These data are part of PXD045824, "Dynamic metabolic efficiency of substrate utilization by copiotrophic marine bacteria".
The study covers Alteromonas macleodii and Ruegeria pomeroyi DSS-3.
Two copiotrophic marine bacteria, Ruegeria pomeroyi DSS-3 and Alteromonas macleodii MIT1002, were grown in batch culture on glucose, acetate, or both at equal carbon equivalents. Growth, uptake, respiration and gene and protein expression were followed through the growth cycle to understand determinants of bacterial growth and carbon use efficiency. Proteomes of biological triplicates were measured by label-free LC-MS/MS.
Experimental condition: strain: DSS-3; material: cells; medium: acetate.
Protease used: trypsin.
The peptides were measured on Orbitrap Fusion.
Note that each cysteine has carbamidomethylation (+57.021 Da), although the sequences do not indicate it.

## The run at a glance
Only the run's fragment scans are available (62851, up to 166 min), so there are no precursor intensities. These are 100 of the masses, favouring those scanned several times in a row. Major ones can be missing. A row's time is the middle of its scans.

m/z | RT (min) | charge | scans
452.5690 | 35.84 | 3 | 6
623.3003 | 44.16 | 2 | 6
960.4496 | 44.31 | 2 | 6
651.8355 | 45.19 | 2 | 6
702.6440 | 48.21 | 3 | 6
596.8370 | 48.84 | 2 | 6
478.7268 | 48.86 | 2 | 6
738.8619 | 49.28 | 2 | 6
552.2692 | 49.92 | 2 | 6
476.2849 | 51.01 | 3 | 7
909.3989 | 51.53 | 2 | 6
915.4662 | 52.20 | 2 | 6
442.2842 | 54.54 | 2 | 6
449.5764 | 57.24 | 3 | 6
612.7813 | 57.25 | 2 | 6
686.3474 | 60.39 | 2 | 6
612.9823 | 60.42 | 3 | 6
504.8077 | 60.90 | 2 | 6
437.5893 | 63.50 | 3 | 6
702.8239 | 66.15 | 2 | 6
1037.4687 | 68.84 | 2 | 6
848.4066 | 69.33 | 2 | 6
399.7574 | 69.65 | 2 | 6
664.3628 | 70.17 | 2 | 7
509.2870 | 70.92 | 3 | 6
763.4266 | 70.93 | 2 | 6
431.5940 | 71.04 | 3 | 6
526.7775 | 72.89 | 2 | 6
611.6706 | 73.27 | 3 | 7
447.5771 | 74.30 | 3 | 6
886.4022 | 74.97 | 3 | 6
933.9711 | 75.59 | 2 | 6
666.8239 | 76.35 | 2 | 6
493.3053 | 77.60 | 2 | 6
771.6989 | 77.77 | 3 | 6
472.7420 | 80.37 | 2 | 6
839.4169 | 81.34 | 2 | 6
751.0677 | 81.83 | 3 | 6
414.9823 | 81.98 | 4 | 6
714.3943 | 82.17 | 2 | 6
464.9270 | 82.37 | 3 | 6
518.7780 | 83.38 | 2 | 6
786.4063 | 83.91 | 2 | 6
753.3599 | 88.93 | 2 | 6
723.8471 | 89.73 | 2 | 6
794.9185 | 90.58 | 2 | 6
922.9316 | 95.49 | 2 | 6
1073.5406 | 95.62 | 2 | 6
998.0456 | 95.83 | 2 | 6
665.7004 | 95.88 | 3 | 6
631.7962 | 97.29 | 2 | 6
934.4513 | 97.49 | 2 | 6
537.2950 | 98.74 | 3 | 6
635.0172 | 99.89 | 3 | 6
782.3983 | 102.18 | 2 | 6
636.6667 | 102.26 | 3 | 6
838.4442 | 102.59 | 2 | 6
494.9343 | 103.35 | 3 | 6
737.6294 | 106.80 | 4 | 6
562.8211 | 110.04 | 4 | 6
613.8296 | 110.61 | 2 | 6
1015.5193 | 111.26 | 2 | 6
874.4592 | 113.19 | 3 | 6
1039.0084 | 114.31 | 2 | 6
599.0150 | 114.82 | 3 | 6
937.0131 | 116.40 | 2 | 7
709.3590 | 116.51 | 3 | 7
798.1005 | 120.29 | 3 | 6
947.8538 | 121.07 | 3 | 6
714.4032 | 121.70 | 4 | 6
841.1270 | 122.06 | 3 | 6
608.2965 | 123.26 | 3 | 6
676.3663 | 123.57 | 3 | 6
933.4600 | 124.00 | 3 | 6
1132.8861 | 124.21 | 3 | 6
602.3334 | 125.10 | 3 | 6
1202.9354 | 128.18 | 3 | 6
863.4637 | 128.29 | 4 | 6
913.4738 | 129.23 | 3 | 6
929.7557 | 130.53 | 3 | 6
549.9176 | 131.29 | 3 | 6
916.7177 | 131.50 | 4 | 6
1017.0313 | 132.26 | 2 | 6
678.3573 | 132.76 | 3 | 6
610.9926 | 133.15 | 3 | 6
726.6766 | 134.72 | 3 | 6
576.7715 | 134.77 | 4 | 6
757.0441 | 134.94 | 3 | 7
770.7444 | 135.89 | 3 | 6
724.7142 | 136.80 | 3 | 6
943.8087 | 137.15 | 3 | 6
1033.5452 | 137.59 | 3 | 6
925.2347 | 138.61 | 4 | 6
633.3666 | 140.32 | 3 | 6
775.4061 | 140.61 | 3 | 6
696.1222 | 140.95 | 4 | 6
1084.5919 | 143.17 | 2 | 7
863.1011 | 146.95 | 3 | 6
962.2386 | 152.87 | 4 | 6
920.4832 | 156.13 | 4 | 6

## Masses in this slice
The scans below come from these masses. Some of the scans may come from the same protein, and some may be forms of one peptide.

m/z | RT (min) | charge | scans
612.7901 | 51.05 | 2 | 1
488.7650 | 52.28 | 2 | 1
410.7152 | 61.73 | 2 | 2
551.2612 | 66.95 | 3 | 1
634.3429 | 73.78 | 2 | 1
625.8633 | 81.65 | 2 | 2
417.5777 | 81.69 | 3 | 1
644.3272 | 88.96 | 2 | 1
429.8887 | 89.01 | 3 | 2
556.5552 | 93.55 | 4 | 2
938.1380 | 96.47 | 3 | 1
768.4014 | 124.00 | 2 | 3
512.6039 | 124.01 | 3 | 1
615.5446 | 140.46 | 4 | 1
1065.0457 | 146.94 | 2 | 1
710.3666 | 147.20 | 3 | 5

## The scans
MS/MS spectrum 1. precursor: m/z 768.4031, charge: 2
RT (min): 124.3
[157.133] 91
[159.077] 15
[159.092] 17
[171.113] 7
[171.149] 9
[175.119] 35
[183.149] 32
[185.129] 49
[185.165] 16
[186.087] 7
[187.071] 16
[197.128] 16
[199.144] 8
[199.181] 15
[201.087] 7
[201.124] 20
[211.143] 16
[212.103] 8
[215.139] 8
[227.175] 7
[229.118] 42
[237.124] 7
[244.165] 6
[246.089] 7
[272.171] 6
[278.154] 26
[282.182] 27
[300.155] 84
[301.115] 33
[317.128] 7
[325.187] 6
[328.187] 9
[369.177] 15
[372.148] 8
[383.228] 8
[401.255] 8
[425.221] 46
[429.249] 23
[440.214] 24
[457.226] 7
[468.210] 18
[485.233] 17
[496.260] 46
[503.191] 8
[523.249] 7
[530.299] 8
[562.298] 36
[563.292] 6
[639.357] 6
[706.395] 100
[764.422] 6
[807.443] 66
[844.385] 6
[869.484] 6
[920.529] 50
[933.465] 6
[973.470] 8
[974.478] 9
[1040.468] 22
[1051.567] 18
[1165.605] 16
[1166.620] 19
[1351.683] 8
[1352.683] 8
Rank 1: ALDANMLTPIAFMK (almost certain, 99%)
From: Oxidoreductase, short chain dehydrogenase/reductase family (SPO2692, Q5LQ04)
Labelled peaks: 706.395 -> y6 | 157.133 -> a2 | 300.155 -> b3 | 807.443 -> y7 | 920.529 -> y8 | 185.129 -> b2 | 496.260 -> y4 | 425.221 -> y3 | 229.118 -> LD internal | 301.115 -> DAN internal | 183.149 -> PI-28 internal | 282.182 -> PIA internal | 278.154 -> y2 | 429.249 -> PIAF internal | 201.124 -> LD-28 internal | 1051.567 -> y9 | 468.210 -> b5-17 | 485.233 -> b5 | 187.071 -> DA internal | 1165.605 -> y10 | 211.143 -> PI internal | 197.128 -> LT-18 internal | 159.077 -> DA-28 internal | 1352.683 -> y12 iso1 | 215.139 -> LT internal | 383.228 -> TPIA internal | 1351.683 -> y12 | 246.089 -> NM internal | 186.087 -> AN internal | 317.128 -> ANM internal

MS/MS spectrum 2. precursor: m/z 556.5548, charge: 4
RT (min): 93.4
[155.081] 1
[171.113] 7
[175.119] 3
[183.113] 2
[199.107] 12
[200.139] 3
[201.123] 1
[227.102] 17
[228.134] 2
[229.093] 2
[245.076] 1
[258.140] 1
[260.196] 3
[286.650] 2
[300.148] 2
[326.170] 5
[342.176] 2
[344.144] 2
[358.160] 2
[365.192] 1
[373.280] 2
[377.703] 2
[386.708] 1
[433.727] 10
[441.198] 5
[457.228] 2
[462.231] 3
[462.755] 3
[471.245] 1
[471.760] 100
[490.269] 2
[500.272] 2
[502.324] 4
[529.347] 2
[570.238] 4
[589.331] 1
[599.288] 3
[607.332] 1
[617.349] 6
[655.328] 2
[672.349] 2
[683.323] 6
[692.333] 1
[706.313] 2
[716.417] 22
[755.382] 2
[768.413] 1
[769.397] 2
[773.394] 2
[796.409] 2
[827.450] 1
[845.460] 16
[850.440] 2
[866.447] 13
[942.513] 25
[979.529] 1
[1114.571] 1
Rank 1: QVAPHGVTINNLLPGIHATDR (highly likely, 90%)
From: Oxidoreductase, short chain dehydrogenase/reductase family (SPO2692, Q5LQ04)
Labelled peaks: 866.447 -> y8 | 433.727 -> y8^2 | 599.288 -> y5 | 175.119 -> y1 | 462.231 -> y4 | 200.139 -> a2 | 300.148 -> y5^2 | 769.397 -> y7 | 672.349 -> b7-17 | 773.394 -> b8-17 | 286.650 -> b6-18^2 | 500.272 -> b10-18^2 | 228.134 -> b2 | 490.269 -> y9^2 | 979.529 -> y9 | 386.708 -> b8-18^2 | 1114.571 -> b11-17 | 258.140 -> b5-18^2
Likely interfering peptide: AVPEVDELLK (2+), giving 171.113 -> b2 | 260.196 -> y2 | 373.280 -> y3 | 502.324 -> y4 | 617.349 -> y5 | 716.417 -> y6 | 845.460 -> y7 | 942.513 -> y8

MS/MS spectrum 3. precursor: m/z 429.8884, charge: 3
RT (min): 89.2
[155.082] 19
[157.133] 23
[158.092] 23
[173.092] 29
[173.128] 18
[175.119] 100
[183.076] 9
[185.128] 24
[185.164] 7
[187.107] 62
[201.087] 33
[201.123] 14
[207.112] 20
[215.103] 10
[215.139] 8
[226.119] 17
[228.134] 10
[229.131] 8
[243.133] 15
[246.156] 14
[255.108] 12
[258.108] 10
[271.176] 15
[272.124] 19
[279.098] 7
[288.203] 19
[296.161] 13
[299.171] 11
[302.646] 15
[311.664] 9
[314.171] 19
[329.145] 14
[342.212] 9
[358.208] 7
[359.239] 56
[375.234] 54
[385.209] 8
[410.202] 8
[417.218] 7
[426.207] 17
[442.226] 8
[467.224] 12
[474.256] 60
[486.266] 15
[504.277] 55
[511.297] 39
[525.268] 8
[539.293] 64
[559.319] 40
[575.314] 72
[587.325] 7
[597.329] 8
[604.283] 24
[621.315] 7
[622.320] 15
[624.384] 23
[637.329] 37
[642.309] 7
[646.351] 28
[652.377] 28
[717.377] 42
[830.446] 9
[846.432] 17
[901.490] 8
Rank 1: GAEALEAAAESIR (almost certain, 99%)
From: Oxidoreductase, short chain dehydrogenase/reductase family (SPO2692, Q5LQ04)
Labelled peaks: 175.119 -> y1 | 575.314 -> y5 | 504.277 -> y4 | 375.234 -> y3 | 646.351 -> y6 | 158.092 -> y1-17 | 314.171 -> EAL internal | 272.124 -> AEA internal | 288.203 -> y2 | 846.432 -> y8 | 271.176 -> y2-17 | 486.266 -> y4-18 | 329.145 -> b4 | 296.161 -> EAL-18 internal | 258.108 -> b3 | 442.226 -> b5 | 385.209 -> AEAL internal | 642.309 -> b7 | 358.208 -> y3-17
Likely interfering peptide: DRPGLLYDLAR (3+), giving 246.156 -> y2 | 359.239 -> y3 | 426.207 -> b4 | 539.293 -> b5 | 637.329 -> y5 | 652.377 -> b6

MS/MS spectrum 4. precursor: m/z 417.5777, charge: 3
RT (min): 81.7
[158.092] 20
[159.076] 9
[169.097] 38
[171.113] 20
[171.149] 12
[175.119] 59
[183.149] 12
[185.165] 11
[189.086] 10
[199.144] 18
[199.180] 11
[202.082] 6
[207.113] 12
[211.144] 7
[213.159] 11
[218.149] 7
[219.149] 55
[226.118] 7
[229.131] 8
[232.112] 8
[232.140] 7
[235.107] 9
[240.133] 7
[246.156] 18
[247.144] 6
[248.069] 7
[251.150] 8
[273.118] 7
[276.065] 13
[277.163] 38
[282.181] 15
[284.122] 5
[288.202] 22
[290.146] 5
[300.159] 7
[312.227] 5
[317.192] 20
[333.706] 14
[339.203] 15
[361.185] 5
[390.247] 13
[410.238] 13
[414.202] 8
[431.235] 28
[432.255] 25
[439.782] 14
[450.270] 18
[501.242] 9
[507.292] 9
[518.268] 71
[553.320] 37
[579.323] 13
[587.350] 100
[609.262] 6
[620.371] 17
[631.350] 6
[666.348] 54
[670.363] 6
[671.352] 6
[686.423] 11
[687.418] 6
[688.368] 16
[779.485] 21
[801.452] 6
Rank 1: APIPALGLSNAAR (almost certain, 99%)
From: Oxidoreductase, short chain dehydrogenase/reductase family (SPO2692, Q5LQ04)
Labelled peaks: 518.268 -> y5 | 175.119 -> y1 | 169.097 -> b2 | 431.235 -> y4 | 432.255 -> b5-18 | 317.192 -> y3 | 158.092 -> y1-17 | 246.156 -> y2 | 450.270 -> b5 | 620.371 -> b7 | 688.368 -> y7 | 339.203 -> PALG internal | 282.181 -> b3 | 501.242 -> y5-17 | 229.131 -> y2-17 | 273.118 -> SNA internal | 670.363 -> y7-18 | 801.452 -> y8 | 671.352 -> y7-17 | 631.350 -> y6

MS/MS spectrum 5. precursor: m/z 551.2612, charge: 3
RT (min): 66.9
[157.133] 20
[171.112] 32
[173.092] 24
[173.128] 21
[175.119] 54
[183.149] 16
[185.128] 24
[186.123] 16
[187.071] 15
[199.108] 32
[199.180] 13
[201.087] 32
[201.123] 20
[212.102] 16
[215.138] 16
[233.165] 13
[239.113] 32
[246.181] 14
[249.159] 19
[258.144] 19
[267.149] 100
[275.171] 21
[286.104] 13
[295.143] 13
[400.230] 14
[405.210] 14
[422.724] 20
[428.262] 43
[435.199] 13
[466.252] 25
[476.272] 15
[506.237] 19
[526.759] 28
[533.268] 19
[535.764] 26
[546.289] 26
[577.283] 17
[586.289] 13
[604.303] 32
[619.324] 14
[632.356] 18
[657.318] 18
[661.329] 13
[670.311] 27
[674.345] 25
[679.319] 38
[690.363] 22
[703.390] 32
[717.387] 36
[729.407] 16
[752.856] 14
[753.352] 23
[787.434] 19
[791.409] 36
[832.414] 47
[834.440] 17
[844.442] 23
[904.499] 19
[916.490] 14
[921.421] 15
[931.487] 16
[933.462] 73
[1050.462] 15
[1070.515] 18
Rank 1: FFGETHTDLAQTER (almost certain, 99%)
From: Acetyltransferase, GNAT family (SPO1676, Q5LSU0)
Labelled peaks: 267.149 -> a2 | 933.462 -> y8 | 175.119 -> y1 | 832.414 -> y7 | 679.319 -> y12^2 | 717.387 -> y6 | 604.303 -> y5 | 526.759 -> y9-18^2 | 670.311 -> y12-18^2 | 535.764 -> y9^2 | 753.352 -> y13^2 iso1 | 533.268 -> y4 | 1070.515 -> y9 | 577.283 -> y10-18^2 | 752.856 -> y13^2 | 405.210 -> y3 | 586.289 -> y10^2 | 295.143 -> b2
Likely interfering peptide: EALLQAAEAGK (2+), giving 201.087 -> b2 | 275.171 -> y3 | 546.289 -> y6 | 674.345 -> y7 | 787.434 -> y8

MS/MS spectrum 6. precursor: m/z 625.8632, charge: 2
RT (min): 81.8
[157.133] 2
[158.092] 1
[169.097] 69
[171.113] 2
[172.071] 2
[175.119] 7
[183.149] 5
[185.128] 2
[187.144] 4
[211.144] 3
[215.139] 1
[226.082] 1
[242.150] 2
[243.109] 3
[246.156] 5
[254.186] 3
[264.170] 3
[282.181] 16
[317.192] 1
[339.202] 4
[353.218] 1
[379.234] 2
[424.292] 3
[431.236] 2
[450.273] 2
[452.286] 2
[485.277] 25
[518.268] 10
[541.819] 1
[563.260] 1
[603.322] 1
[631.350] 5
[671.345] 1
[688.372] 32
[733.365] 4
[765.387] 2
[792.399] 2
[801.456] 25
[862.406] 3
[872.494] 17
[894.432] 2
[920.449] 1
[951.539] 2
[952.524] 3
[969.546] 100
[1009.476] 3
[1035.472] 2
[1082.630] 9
The same neutral mass as scan 4, at another charge and at about the same time. The peaks in common include that scan's y1, y2, y3, y4, y5, y6, y7 and y8.
Rank 1: APIPALGLSNAAR (almost certain, 99%)
From: Oxidoreductase, short chain dehydrogenase/reductase family (SPO2692, Q5LQ04)
Labelled peaks: 969.546 -> y10 | 169.097 -> b2 | 688.372 -> y7 | 801.456 -> y8 | 485.277 -> y10^2 | 872.494 -> y9 | 282.181 -> b3 | 518.268 -> y5 | 1082.630 -> y11 | 175.119 -> y1 | 631.350 -> y6 | 183.149 -> PI-28 internal | 246.156 -> y2 | 339.202 -> PALG internal | 211.144 -> PI internal | 952.524 -> y10-17 | 254.186 -> a3 | 264.170 -> b3-18 | 431.236 -> y4 | 242.150 -> ALG internal | 171.113 -> LG internal | 452.286 -> PALGL internal | 450.273 -> b5 | 951.539 -> y10-18 | 379.234 -> b4 | 157.133 -> AL-28 internal | 185.128 -> AL internal | 541.819 -> y11^2 | 158.092 -> y1-17 | 317.192 -> y3 | 671.345 -> y7-17

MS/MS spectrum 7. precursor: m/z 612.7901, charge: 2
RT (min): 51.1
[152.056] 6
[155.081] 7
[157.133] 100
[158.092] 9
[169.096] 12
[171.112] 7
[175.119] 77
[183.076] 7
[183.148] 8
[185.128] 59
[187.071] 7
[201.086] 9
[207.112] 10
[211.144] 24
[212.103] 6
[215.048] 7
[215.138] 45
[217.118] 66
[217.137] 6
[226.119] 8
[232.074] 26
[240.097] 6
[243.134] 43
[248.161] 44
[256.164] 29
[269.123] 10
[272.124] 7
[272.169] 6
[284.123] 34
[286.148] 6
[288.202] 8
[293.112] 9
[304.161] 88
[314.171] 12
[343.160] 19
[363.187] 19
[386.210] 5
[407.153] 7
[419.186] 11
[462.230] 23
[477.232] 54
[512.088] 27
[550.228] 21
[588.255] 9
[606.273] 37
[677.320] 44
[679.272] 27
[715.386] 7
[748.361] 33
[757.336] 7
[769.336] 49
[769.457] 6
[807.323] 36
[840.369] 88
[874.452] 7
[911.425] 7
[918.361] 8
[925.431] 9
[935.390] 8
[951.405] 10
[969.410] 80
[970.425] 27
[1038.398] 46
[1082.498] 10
Rank 1: AAIEAYENDTK (almost certain, 99%)
From: X-Pro dipeptidyl-peptidase family protein (SPO2994, Q5LP56)
Labelled peaks: 840.369 -> y7 | 969.410 -> y8 | 477.232 -> y4 | 769.336 -> y6 | 248.161 -> y2 | 606.273 -> y5 | 748.361 -> b7 | 256.164 -> b3 | 363.187 -> y3 | 314.171 -> AIE internal | 951.405 -> y8-18 | 1082.498 -> y9 | 588.255 -> y5-18 | 407.153 -> YEN internal
Likely interfering peptide: SSGPATQGAPAYAGSAASER (3+), giving 175.119 -> y1 | 304.161 -> y2 | 462.230 -> y4 | 677.320 -> y7 | 911.425 -> y9 | 925.431 -> b11

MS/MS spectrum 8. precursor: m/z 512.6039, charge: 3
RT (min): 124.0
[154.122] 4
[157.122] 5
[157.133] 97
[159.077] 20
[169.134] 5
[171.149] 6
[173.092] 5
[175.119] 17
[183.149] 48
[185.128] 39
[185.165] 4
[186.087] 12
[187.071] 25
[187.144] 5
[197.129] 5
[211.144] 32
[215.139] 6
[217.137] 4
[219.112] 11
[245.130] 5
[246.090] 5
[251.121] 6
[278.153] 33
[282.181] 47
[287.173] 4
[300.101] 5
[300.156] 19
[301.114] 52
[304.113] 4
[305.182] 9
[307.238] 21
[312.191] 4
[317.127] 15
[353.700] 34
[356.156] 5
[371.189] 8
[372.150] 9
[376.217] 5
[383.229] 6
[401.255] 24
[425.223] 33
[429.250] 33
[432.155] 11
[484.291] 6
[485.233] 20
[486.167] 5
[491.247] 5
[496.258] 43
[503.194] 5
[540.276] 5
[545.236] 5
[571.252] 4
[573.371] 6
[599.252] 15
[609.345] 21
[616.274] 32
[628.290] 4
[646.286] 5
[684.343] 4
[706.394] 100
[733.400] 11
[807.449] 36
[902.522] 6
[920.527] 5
The same neutral mass as scan 1, in a different charge state and at about the same time. Recurring here: scan 1's b3, b5, y2, y3, y4, y6, y7 and y8.
Rank 1: ALDANMLTPIAFMK (almost certain, 99%)
From: Oxidoreductase, short chain dehydrogenase/reductase family (SPO2692, Q5LQ04)
Labelled peaks: 706.394 -> y6 | 157.133 -> a2 | 301.114 -> DAN internal | 183.149 -> PI-28 internal | 282.181 -> PIA internal | 496.258 -> y4 | 185.128 -> b2 | 807.449 -> y7 | 353.700 -> y6^2 | 429.250 -> PIAF internal | 278.153 -> y2 | 425.223 -> y3 | 616.274 -> b6 | 211.144 -> PI internal | 187.071 -> DA internal | 609.345 -> y5 | 159.077 -> DA-28 internal | 485.233 -> b5 | 300.156 -> b3 | 599.252 -> b6-17 | 317.127 -> ANM internal | 186.087 -> AN internal | 432.155 -> DANM internal | 219.112 -> AF internal | 371.189 -> b4 | 902.522 -> y8-18 | 215.139 -> LT internal | 383.229 -> TPIA internal | 920.527 -> y8 | 197.129 -> LT-18 internal | 246.090 -> NM internal | 245.130 -> ML internal | 187.144 -> LT-28 internal | 312.191 -> LTP internal | 217.137 -> ML-28 internal

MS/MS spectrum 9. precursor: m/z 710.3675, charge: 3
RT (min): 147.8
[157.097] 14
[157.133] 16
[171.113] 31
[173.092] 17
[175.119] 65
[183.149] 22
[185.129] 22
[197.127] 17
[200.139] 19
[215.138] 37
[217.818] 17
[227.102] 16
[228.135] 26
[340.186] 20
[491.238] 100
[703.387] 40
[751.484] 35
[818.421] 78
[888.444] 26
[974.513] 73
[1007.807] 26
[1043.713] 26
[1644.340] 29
Rank 1: GLGLGCAEALAAAGVDLVMNAR (highly likely, 90%)
From: Oxidoreductase, short chain dehydrogenase/reductase family (SPO2692, Q5LQ04)
Labelled peaks: 491.238 -> y4 | 818.421 -> y7 | 974.513 -> y9 | 175.119 -> y1 | 703.387 -> y6 | 171.113 -> b2 | 228.135 -> b3 | 185.129 -> AL internal | 200.139 -> a3 | 157.133 -> AL-28 internal | 157.097 -> GV internal

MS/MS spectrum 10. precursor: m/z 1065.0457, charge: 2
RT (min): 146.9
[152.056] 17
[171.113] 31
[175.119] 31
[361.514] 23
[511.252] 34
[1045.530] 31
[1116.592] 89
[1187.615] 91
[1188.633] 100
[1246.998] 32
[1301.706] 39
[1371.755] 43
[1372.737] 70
Rank 1: GLGLGCAEALAAAGVDLVMNAR (highly likely, 90%)
From: Oxidoreductase, short chain dehydrogenase/reductase family (SPO2692, Q5LQ04)
Labelled peaks: 1187.615 -> y12 | 1116.592 -> y11 | 1371.755 -> y14 | 1045.530 -> y10 | 175.119 -> y1 | 171.113 -> b2

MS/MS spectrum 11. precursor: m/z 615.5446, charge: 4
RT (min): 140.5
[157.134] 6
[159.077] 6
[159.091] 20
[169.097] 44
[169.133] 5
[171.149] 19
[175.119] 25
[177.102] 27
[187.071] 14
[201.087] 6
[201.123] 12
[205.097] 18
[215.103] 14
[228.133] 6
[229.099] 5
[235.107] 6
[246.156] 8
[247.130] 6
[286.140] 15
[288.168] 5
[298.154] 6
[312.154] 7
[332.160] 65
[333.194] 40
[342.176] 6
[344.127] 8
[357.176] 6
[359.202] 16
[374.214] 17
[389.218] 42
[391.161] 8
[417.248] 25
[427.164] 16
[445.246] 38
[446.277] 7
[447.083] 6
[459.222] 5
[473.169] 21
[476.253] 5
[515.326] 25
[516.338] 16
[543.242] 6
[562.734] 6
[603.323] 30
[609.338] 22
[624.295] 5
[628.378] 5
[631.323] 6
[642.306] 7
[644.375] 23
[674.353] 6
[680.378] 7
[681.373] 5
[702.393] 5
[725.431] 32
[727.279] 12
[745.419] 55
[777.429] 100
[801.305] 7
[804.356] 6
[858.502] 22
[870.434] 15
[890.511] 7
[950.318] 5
Rank 1: not identified
Several fragments fit a peptide of similar m/z: VDAEAGVLDILTEGVLAR (3+), giving 175.119 -> y1 | 215.103 -> b2 | 246.156 -> y2 | 286.140 -> b3 | 515.326 -> y5 | 543.242 -> b6 | 642.306 -> b7 | 644.375 -> y6 | 745.419 -> y7 | 858.502 -> y8

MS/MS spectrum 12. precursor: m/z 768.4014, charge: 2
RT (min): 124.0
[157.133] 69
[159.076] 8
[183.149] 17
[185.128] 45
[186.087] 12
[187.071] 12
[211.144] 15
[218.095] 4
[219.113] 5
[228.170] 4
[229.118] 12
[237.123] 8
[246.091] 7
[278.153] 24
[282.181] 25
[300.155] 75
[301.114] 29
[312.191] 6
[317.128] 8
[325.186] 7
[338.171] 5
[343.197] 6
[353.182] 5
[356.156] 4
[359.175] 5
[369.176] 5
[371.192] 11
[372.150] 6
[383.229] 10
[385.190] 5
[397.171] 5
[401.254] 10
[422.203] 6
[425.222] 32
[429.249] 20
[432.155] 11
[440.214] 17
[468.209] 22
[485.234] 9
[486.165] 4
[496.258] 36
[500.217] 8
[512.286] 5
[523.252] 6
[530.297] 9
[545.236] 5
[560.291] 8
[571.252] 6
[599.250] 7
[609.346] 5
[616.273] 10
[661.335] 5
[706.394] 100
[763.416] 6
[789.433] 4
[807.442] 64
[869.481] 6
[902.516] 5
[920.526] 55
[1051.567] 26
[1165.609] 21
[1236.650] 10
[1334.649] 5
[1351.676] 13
Same neutral mass as scan 8, at another charge and at about the same time. The peaks in common include that scan's b6, y2, y3, y4, y5, y6, y7 and y8.
Rank 1: ALDANMLTPIAFMK (almost certain, 99%)
From: Oxidoreductase, short chain dehydrogenase/reductase family (SPO2692, Q5LQ04)
Labelled peaks: 706.394 -> y6 | 300.155 -> b3 | 157.133 -> a2 | 807.442 -> y7 | 920.526 -> y8 | 185.128 -> b2 | 496.258 -> y4 | 425.222 -> y3 | 301.114 -> DAN internal | 1051.567 -> y9 | 282.181 -> PIA internal | 278.153 -> y2 | 468.209 -> b5-17 | 1165.609 -> y10 | 429.249 -> PIAF internal | 183.149 -> PI-28 internal | 211.144 -> PI internal | 1351.676 -> y12 | 187.071 -> DA internal | 229.118 -> LD internal | 186.087 -> AN internal | 432.155 -> DANM internal | 371.192 -> b4 | 383.229 -> TPIA internal | 616.273 -> b6 | 1236.650 -> y11 | 485.234 -> b5 | 317.128 -> ANM internal | 159.076 -> DA-28 internal | 560.291 -> PIAFM internal | 599.250 -> b6-17 | 246.091 -> NM internal | 343.197 -> a4 | 312.191 -> LTP internal | 359.175 -> NML internal | 609.346 -> y5 | 1334.649 -> y12-17 | 902.516 -> y8-18 | 219.113 -> AF internal | 353.182 -> b4-18 | 218.095 -> NM-28 internal | 789.433 -> y7-18

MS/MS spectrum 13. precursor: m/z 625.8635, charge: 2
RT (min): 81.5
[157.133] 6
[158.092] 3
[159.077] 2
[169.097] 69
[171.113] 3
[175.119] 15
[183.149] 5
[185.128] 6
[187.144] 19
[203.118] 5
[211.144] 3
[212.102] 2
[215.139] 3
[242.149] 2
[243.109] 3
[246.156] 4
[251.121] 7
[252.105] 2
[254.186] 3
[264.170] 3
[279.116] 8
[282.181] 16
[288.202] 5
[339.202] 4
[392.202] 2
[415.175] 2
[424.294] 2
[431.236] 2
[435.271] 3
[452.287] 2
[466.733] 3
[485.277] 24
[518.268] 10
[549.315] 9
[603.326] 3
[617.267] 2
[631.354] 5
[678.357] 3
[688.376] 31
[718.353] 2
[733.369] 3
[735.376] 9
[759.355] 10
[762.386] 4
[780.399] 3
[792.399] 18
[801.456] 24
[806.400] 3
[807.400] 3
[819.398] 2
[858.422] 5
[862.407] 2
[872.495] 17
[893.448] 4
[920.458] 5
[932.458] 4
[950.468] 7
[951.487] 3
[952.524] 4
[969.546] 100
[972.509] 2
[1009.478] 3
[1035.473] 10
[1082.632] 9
The same precursor as scan 6 and at about the same time. The peaks in common include that scan's y5, y6, y7, y8, y9, y10, y10^2 and y11.
Rank 1: APIPALGLSNAAR (almost certain, 99%)
From: Oxidoreductase, short chain dehydrogenase/reductase family (SPO2692, Q5LQ04)
Labelled peaks: 969.546 -> y10 | 169.097 -> b2 | 688.376 -> y7 | 485.277 -> y10^2 | 801.456 -> y8 | 872.495 -> y9 | 282.181 -> b3 | 175.119 -> y1 | 518.268 -> y5 | 1082.632 -> y11 | 631.354 -> y6 | 183.149 -> PI-28 internal | 339.202 -> PALG internal | 246.156 -> y2 | 952.524 -> y10-17 | 211.144 -> PI internal | 171.113 -> LG internal | 254.186 -> a3 | 264.170 -> b3-18 | 158.092 -> y1-17 | 452.287 -> PALGL internal | 242.149 -> ALG internal | 431.236 -> y4
Likely interfering peptide: IAVNHGTSFGTGGENFLR (3+), giving 185.128 -> b2 | 288.202 -> y2 | 435.271 -> y3 | 549.315 -> y4 | 678.357 -> y5 | 735.376 -> y6 | 780.399 -> b8 | 792.399 -> y7 | 893.448 -> y8 | 950.468 -> y9

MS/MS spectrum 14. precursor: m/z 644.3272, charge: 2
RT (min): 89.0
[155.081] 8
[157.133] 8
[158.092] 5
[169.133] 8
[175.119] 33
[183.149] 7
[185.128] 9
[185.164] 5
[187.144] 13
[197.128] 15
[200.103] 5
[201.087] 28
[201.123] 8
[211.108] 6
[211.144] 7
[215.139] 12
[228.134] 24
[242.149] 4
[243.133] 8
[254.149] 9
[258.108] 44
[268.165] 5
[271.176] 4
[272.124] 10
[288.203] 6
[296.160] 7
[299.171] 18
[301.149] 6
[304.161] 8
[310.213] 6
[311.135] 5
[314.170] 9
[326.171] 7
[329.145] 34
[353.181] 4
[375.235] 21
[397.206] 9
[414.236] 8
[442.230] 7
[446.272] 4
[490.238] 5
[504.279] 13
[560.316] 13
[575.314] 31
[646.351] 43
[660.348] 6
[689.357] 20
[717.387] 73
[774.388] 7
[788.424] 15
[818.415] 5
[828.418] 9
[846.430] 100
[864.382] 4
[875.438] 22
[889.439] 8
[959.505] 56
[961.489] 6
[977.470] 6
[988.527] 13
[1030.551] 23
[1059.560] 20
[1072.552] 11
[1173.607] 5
The same neutral mass as scan 3, at another charge and at about the same time. Recurring here: scan 3's b5, y1, y2, y3, y4, y5, y6 and y8.
Rank 1: GAEALEAAAESIR (almost certain, 99%)
From: Oxidoreductase, short chain dehydrogenase/reductase family (SPO2692, Q5LQ04)
Labelled peaks: 846.430 -> y8 | 717.387 -> y7 | 258.108 -> b3 | 646.351 -> y6 | 329.145 -> b4 | 175.119 -> y1 | 575.314 -> y5 | 201.087 -> AE internal | 1030.551 -> y10 | 375.235 -> y3 | 504.279 -> y4 | 215.139 -> LE-28 internal | 272.124 -> AEA internal | 828.418 -> y8-18 | 314.170 -> EAL internal | 185.128 -> AL internal | 201.123 -> SI internal | 157.133 -> AL-28 internal | 243.133 -> LE internal | 414.236 -> a5 | 442.230 -> b5 | 296.160 -> EAL-18 internal | 288.203 -> y2 | 301.149 -> a4 | 311.135 -> b4-18 | 158.092 -> y1-17 | 271.176 -> y2-17
Likely interfering peptide: VQALGGAMEAALR (2+), giving 228.134 -> b2 | 299.171 -> b3 | 818.415 -> y8 | 875.438 -> y9 | 988.527 -> y10 | 1059.560 -> y11

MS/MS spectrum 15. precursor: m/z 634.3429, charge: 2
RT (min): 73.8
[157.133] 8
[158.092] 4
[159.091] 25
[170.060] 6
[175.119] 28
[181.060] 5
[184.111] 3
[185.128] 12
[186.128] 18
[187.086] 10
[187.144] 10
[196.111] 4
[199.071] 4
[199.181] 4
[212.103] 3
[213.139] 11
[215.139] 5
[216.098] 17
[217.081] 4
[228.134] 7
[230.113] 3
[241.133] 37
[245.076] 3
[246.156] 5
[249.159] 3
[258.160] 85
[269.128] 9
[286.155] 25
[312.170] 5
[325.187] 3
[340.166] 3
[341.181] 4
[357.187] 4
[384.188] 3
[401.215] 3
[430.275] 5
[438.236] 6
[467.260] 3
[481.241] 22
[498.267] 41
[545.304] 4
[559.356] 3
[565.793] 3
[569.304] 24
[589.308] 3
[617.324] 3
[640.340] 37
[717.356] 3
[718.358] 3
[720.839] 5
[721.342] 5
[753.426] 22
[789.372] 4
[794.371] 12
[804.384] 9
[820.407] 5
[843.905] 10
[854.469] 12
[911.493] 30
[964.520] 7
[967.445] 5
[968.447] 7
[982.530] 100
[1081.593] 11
Rank 1: WVAGTLAAPPER (almost certain, 99%)
From: Acetyltransferase, GNAT family (SPO1676, Q5LSU0)
Labelled peaks: 982.530 -> y10 | 258.160 -> a2 | 498.267 -> y4 | 640.340 -> y6 | 911.493 -> y9 | 175.119 -> y1 | 159.091 -> imm W | 286.155 -> b2 | 569.304 -> y5 | 753.426 -> y7 | 481.241 -> y4-17 | 854.469 -> y8 | 185.128 -> LA internal | 1081.593 -> y11 | 187.144 -> TL-28 internal | 157.133 -> LA-28 internal | 228.134 -> VAG internal | 964.520 -> b10 | 215.139 -> TL internal | 357.187 -> b3 | 158.092 -> y1-17 | 212.103 -> AGT-18 internal | 401.215 -> y3 | 384.188 -> y3-17 | 230.113 -> AGT internal

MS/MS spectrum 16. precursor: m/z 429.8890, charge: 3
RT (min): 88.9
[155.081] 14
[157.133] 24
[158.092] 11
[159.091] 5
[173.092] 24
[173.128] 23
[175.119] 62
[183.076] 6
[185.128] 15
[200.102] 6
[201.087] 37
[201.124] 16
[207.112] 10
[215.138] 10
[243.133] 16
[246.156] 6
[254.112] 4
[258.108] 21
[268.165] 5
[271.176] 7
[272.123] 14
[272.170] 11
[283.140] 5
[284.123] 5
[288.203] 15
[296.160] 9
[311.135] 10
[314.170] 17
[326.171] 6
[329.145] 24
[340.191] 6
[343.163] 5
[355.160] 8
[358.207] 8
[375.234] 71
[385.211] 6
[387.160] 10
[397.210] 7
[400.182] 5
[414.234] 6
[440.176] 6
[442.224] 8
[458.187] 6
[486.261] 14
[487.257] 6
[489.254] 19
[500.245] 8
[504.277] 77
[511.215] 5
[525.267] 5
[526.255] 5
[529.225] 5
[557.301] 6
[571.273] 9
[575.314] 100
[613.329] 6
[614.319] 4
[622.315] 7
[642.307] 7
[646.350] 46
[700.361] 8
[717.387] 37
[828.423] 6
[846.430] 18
Same precursor as scan 3 and at about the same time. The peaks in common include that scan's b7, y1, y2, y3, y4, y5, y6 and y8.
Rank 1: GAEALEAAAESIR (almost certain, 99%)
From: Oxidoreductase, short chain dehydrogenase/reductase family (SPO2692, Q5LQ04)
Labelled peaks: 575.314 -> y5 | 504.277 -> y4 | 375.234 -> y3 | 175.119 -> y1 | 646.350 -> y6 | 717.387 -> y7 | 201.087 -> AE internal | 173.092 -> AE-28 internal | 157.133 -> AL-28 internal | 329.145 -> b4 | 173.128 -> SI-28 internal | 258.108 -> b3 | 846.430 -> y8 | 314.170 -> EAL internal | 201.124 -> SI internal | 243.133 -> LE internal | 288.203 -> y2 | 185.128 -> AL internal | 486.261 -> y4-18 | 272.123 -> AEA internal | 158.092 -> y1-17 | 311.135 -> b4-18 | 215.138 -> LE-28 internal | 571.273 -> b6 | 296.160 -> EAL-18 internal | 700.361 -> y7-17 | 442.224 -> b5 | 358.207 -> y3-17 | 642.307 -> b7 | 271.176 -> y2-17 | 828.423 -> y8-18 | 557.301 -> y5-18 | 183.076 -> AE-18 internal | 414.234 -> a5 | 343.163 -> EAAA internal | 254.112 -> AEA-18 internal

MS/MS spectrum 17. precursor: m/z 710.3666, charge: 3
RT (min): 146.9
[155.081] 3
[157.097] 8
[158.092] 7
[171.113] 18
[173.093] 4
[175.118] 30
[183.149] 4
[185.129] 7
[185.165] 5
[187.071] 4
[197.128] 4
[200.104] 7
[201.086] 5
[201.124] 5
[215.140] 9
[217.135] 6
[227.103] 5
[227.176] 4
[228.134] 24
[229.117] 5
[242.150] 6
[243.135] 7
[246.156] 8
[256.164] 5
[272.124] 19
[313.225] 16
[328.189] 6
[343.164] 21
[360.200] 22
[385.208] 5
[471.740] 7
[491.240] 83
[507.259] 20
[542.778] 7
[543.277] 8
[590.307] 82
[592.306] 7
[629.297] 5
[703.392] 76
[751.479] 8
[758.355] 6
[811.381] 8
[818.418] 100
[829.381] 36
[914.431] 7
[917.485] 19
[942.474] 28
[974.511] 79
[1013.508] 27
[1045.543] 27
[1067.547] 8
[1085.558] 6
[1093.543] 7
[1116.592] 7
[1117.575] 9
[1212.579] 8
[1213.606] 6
Same neutral mass as scan 10, in a different charge state and at about the same time. Shared peaks include scan 10's b2, y1, y10 and y11.
Rank 1: GLGLGCAEALAAAGVDLVMNAR (almost certain, 99%)
From: Oxidoreductase, short chain dehydrogenase/reductase family (SPO2692, Q5LQ04)
Labelled peaks: 818.418 -> y7 | 491.240 -> y4 | 590.307 -> y5 | 974.511 -> y9 | 703.392 -> y6 | 829.381 -> b9 | 175.118 -> y1 | 942.474 -> b10 | 1013.508 -> b11 | 1045.543 -> y10 | 228.134 -> b3 | 360.200 -> y3 | 343.164 -> AGVD internal | 272.124 -> AEA internal | 917.485 -> y8 | 171.113 -> b2 | 246.156 -> y2 | 157.097 -> GV internal | 811.381 -> b9-18 | 1116.592 -> y11 | 158.092 -> y1-17 | 185.129 -> AL internal | 200.104 -> AAG internal | 758.355 -> b8 | 328.189 -> VDL internal | 201.086 -> AE internal | 201.124 -> DL-28 internal | 385.208 -> AEAL internal | 256.164 -> ALA internal | 229.117 -> DL internal | 173.093 -> AE-28 internal

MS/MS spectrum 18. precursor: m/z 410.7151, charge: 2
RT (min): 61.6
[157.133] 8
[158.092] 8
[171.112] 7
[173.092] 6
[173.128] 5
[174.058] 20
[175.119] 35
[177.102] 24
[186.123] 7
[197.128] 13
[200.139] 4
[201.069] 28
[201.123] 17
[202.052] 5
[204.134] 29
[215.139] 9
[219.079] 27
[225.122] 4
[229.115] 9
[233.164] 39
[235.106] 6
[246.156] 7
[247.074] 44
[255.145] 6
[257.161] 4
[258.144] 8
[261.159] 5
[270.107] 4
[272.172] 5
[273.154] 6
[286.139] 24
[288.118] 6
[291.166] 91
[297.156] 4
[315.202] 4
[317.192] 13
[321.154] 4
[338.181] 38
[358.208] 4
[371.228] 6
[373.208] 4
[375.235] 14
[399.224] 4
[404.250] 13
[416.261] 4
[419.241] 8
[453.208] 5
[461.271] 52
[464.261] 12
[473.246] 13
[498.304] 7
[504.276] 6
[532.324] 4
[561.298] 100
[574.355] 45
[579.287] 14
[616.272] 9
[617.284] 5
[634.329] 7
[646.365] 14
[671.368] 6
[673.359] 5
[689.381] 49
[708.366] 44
Rank 1: MDLGISGK (almost certain, 99%)
From: Oxidoreductase, short chain dehydrogenase/reductase family (SPO2692, Q5LQ04)
Labelled peaks: 291.166 -> y3 | 461.271 -> y5 | 689.381 -> y7 | 574.355 -> y6 | 247.074 -> b2 | 204.134 -> y2 | 219.079 -> a2 | 286.139 -> DLG internal | 404.250 -> y4 | 258.144 -> GIS internal | 186.123 -> y2-18 | 273.154 -> y3-18 | 671.368 -> y7-18 | 371.228 -> LGIS internal | 399.224 -> DLGI internal
Likely interfering peptide: LFGETVR (2+), giving 175.119 -> y1 | 261.159 -> b2 | 375.235 -> y3 | 504.276 -> y4 | 561.298 -> y5 | 708.366 -> y6

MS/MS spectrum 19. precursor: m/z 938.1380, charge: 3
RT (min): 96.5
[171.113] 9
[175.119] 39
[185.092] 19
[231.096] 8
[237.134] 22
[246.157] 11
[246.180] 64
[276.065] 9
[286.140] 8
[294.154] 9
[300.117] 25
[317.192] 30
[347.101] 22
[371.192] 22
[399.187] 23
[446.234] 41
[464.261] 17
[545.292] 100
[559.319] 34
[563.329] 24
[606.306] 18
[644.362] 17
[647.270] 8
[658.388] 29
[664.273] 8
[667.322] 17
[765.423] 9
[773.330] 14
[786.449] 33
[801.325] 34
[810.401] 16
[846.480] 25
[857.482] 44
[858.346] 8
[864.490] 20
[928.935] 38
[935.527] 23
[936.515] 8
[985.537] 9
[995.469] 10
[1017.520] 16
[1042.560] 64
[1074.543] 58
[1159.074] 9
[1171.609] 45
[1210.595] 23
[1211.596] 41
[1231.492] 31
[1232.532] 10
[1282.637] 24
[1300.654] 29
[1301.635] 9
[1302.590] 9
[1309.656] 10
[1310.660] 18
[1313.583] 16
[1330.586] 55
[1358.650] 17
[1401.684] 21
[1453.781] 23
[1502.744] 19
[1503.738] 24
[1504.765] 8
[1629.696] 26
Rank 1: VHGVAVTTVACDVTTEEGQAQVIEAAR picked at isotope +1 (almost certain, 99%)
From: Oxidoreductase, short chain dehydrogenase/reductase family (SPO2692, Q5LQ04)
Labelled peaks: 1042.560 -> y10 | 1171.609 -> y11 | 857.482 -> y8 | 1211.596 -> b12 iso1 | 446.234 -> y4 | 175.119 -> y1 | 559.319 -> y5 | 786.449 -> y7 | 317.192 -> y3 | 1300.654 -> y12 | 658.388 -> y6 | 846.480 -> b9-18 | 1503.738 -> y14 iso1 | 1282.637 -> y12-18 | 563.329 -> b6 | 1210.595 -> b12 | 935.527 -> b10 | 237.134 -> b2 | 347.101 -> ACD internal | 1401.684 -> y13 | 864.490 -> b9 | 1502.744 -> y14 | 1310.660 -> b13 iso1 | 464.261 -> b5 | 246.157 -> y2 | 1309.656 -> b13 | 765.423 -> b8 | 294.154 -> b3 | 985.537 -> y9 | 171.113 -> VA internal | 276.065 -> CD internal | 231.096 -> TE internal

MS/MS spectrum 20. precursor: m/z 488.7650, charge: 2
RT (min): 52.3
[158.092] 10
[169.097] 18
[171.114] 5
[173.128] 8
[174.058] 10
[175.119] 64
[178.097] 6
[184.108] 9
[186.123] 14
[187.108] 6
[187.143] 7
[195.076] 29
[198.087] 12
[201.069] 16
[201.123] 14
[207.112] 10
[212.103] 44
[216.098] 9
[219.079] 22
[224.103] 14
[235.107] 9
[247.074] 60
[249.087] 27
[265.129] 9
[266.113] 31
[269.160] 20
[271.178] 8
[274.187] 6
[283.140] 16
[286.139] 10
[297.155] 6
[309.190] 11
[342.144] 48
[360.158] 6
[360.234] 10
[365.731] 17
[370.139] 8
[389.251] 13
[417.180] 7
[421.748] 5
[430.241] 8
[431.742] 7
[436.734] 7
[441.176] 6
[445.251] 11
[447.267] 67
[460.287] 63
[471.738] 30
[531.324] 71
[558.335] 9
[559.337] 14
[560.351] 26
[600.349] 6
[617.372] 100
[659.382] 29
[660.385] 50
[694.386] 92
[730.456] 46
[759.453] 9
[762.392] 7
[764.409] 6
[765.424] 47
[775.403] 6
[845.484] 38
Compared with scan 18, the neutral mass is about 156.10 Da heavier. Recurring here: scan 18's b2. Shifted by that mass: that scan's y2 to 360.234 (y3 here), y3 to 447.267 (y4 here), y4 to 560.351 (y5 here), y5 to 617.372 (y6 here), y6 to 730.456 (y7 here).
Rank 1: MDLGISGKR (almost certain, 99%)
From: Oxidoreductase, short chain dehydrogenase/reductase family (SPO2692, Q5LQ04)
Labelled peaks: 617.372 -> y6 | 447.267 -> y4 | 175.119 -> y1 | 247.074 -> b2 | 342.144 -> b3-18 | 730.456 -> y7 | 845.484 -> y8 | 560.351 -> y5 | 219.079 -> a2 | 365.731 -> y7^2 | 309.190 -> y6^2 | 158.092 -> y1-17 | 286.139 -> DLG internal | 360.234 -> y3 | 430.241 -> y4-17 | 417.180 -> b4 | 360.158 -> b3 | 600.349 -> y6-17
Likely interfering peptide: GGTVTLNGVR (2+), giving 216.098 -> b3 | 274.187 -> y2 | 445.251 -> y4 | 558.335 -> y5 | 659.382 -> y6

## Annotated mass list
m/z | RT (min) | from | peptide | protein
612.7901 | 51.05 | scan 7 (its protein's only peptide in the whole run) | AAIEAYENDTK | X-Pro dipeptidyl-peptidase family protein (Q5LP56) (rests on one peptide)
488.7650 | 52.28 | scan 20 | MDLGISGKR | Oxidoreductase, short chain dehydrogenase/reductase family (Q5LQ04)
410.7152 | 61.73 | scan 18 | MDLGISGK | Oxidoreductase, short chain dehydrogenase/reductase family (Q5LQ04)
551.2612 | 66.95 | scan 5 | FFGETHTDLAQTER | Acetyltransferase, GNAT family (Q5LSU0)
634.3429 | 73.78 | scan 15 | WVAGTLAAPPER | Acetyltransferase, GNAT family (Q5LSU0)
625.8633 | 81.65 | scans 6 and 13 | APIPALGLSNAAR | Oxidoreductase, short chain dehydrogenase/reductase family (Q5LQ04)
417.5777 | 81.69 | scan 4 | APIPALGLSNAAR | Oxidoreductase, short chain dehydrogenase/reductase family (Q5LQ04)
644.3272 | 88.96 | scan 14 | GAEALEAAAESIR | Oxidoreductase, short chain dehydrogenase/reductase family (Q5LQ04)
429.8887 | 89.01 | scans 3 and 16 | GAEALEAAAESIR | Oxidoreductase, short chain dehydrogenase/reductase family (Q5LQ04)
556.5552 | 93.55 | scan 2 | QVAPHGVTINNLLPGIHATDR | Oxidoreductase, short chain dehydrogenase/reductase family (Q5LQ04)
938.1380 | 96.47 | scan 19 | VHGVAVTTVACDVTTEEGQAQVIEAAR picked at isotope +1 | Oxidoreductase, short chain dehydrogenase/reductase family (Q5LQ04)
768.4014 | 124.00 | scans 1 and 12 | ALDANMLTPIAFMK | Oxidoreductase, short chain dehydrogenase/reductase family (Q5LQ04)
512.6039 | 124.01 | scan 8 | ALDANMLTPIAFMK | Oxidoreductase, short chain dehydrogenase/reductase family (Q5LQ04)
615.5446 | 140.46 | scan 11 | unknown | -
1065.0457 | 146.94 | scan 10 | GLGLGCAEALAAAGVDLVMNAR | Oxidoreductase, short chain dehydrogenase/reductase family (Q5LQ04)
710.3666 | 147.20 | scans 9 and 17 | GLGLGCAEALAAAGVDLVMNAR | Oxidoreductase, short chain dehydrogenase/reductase family (Q5LQ04)

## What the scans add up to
- Scans 1, 2, 3, 4, 6, 8, 9, 10, 12, 13, 14, 16, 17, 18, 19 and 20: 8 peptides of Oxidoreductase, short chain dehydrogenase/reductase family (SPO2692, Q5LQ04). These scans cover residues 1-9, 18-52, 54-80, 108-121, 145-157 and 170-190 of its 259 residues.
- Scans 5 and 15: 2 peptides of Acetyltransferase, GNAT family (SPO1676, Q5LSU0). These scans cover residues 36-61 of its 170 residues.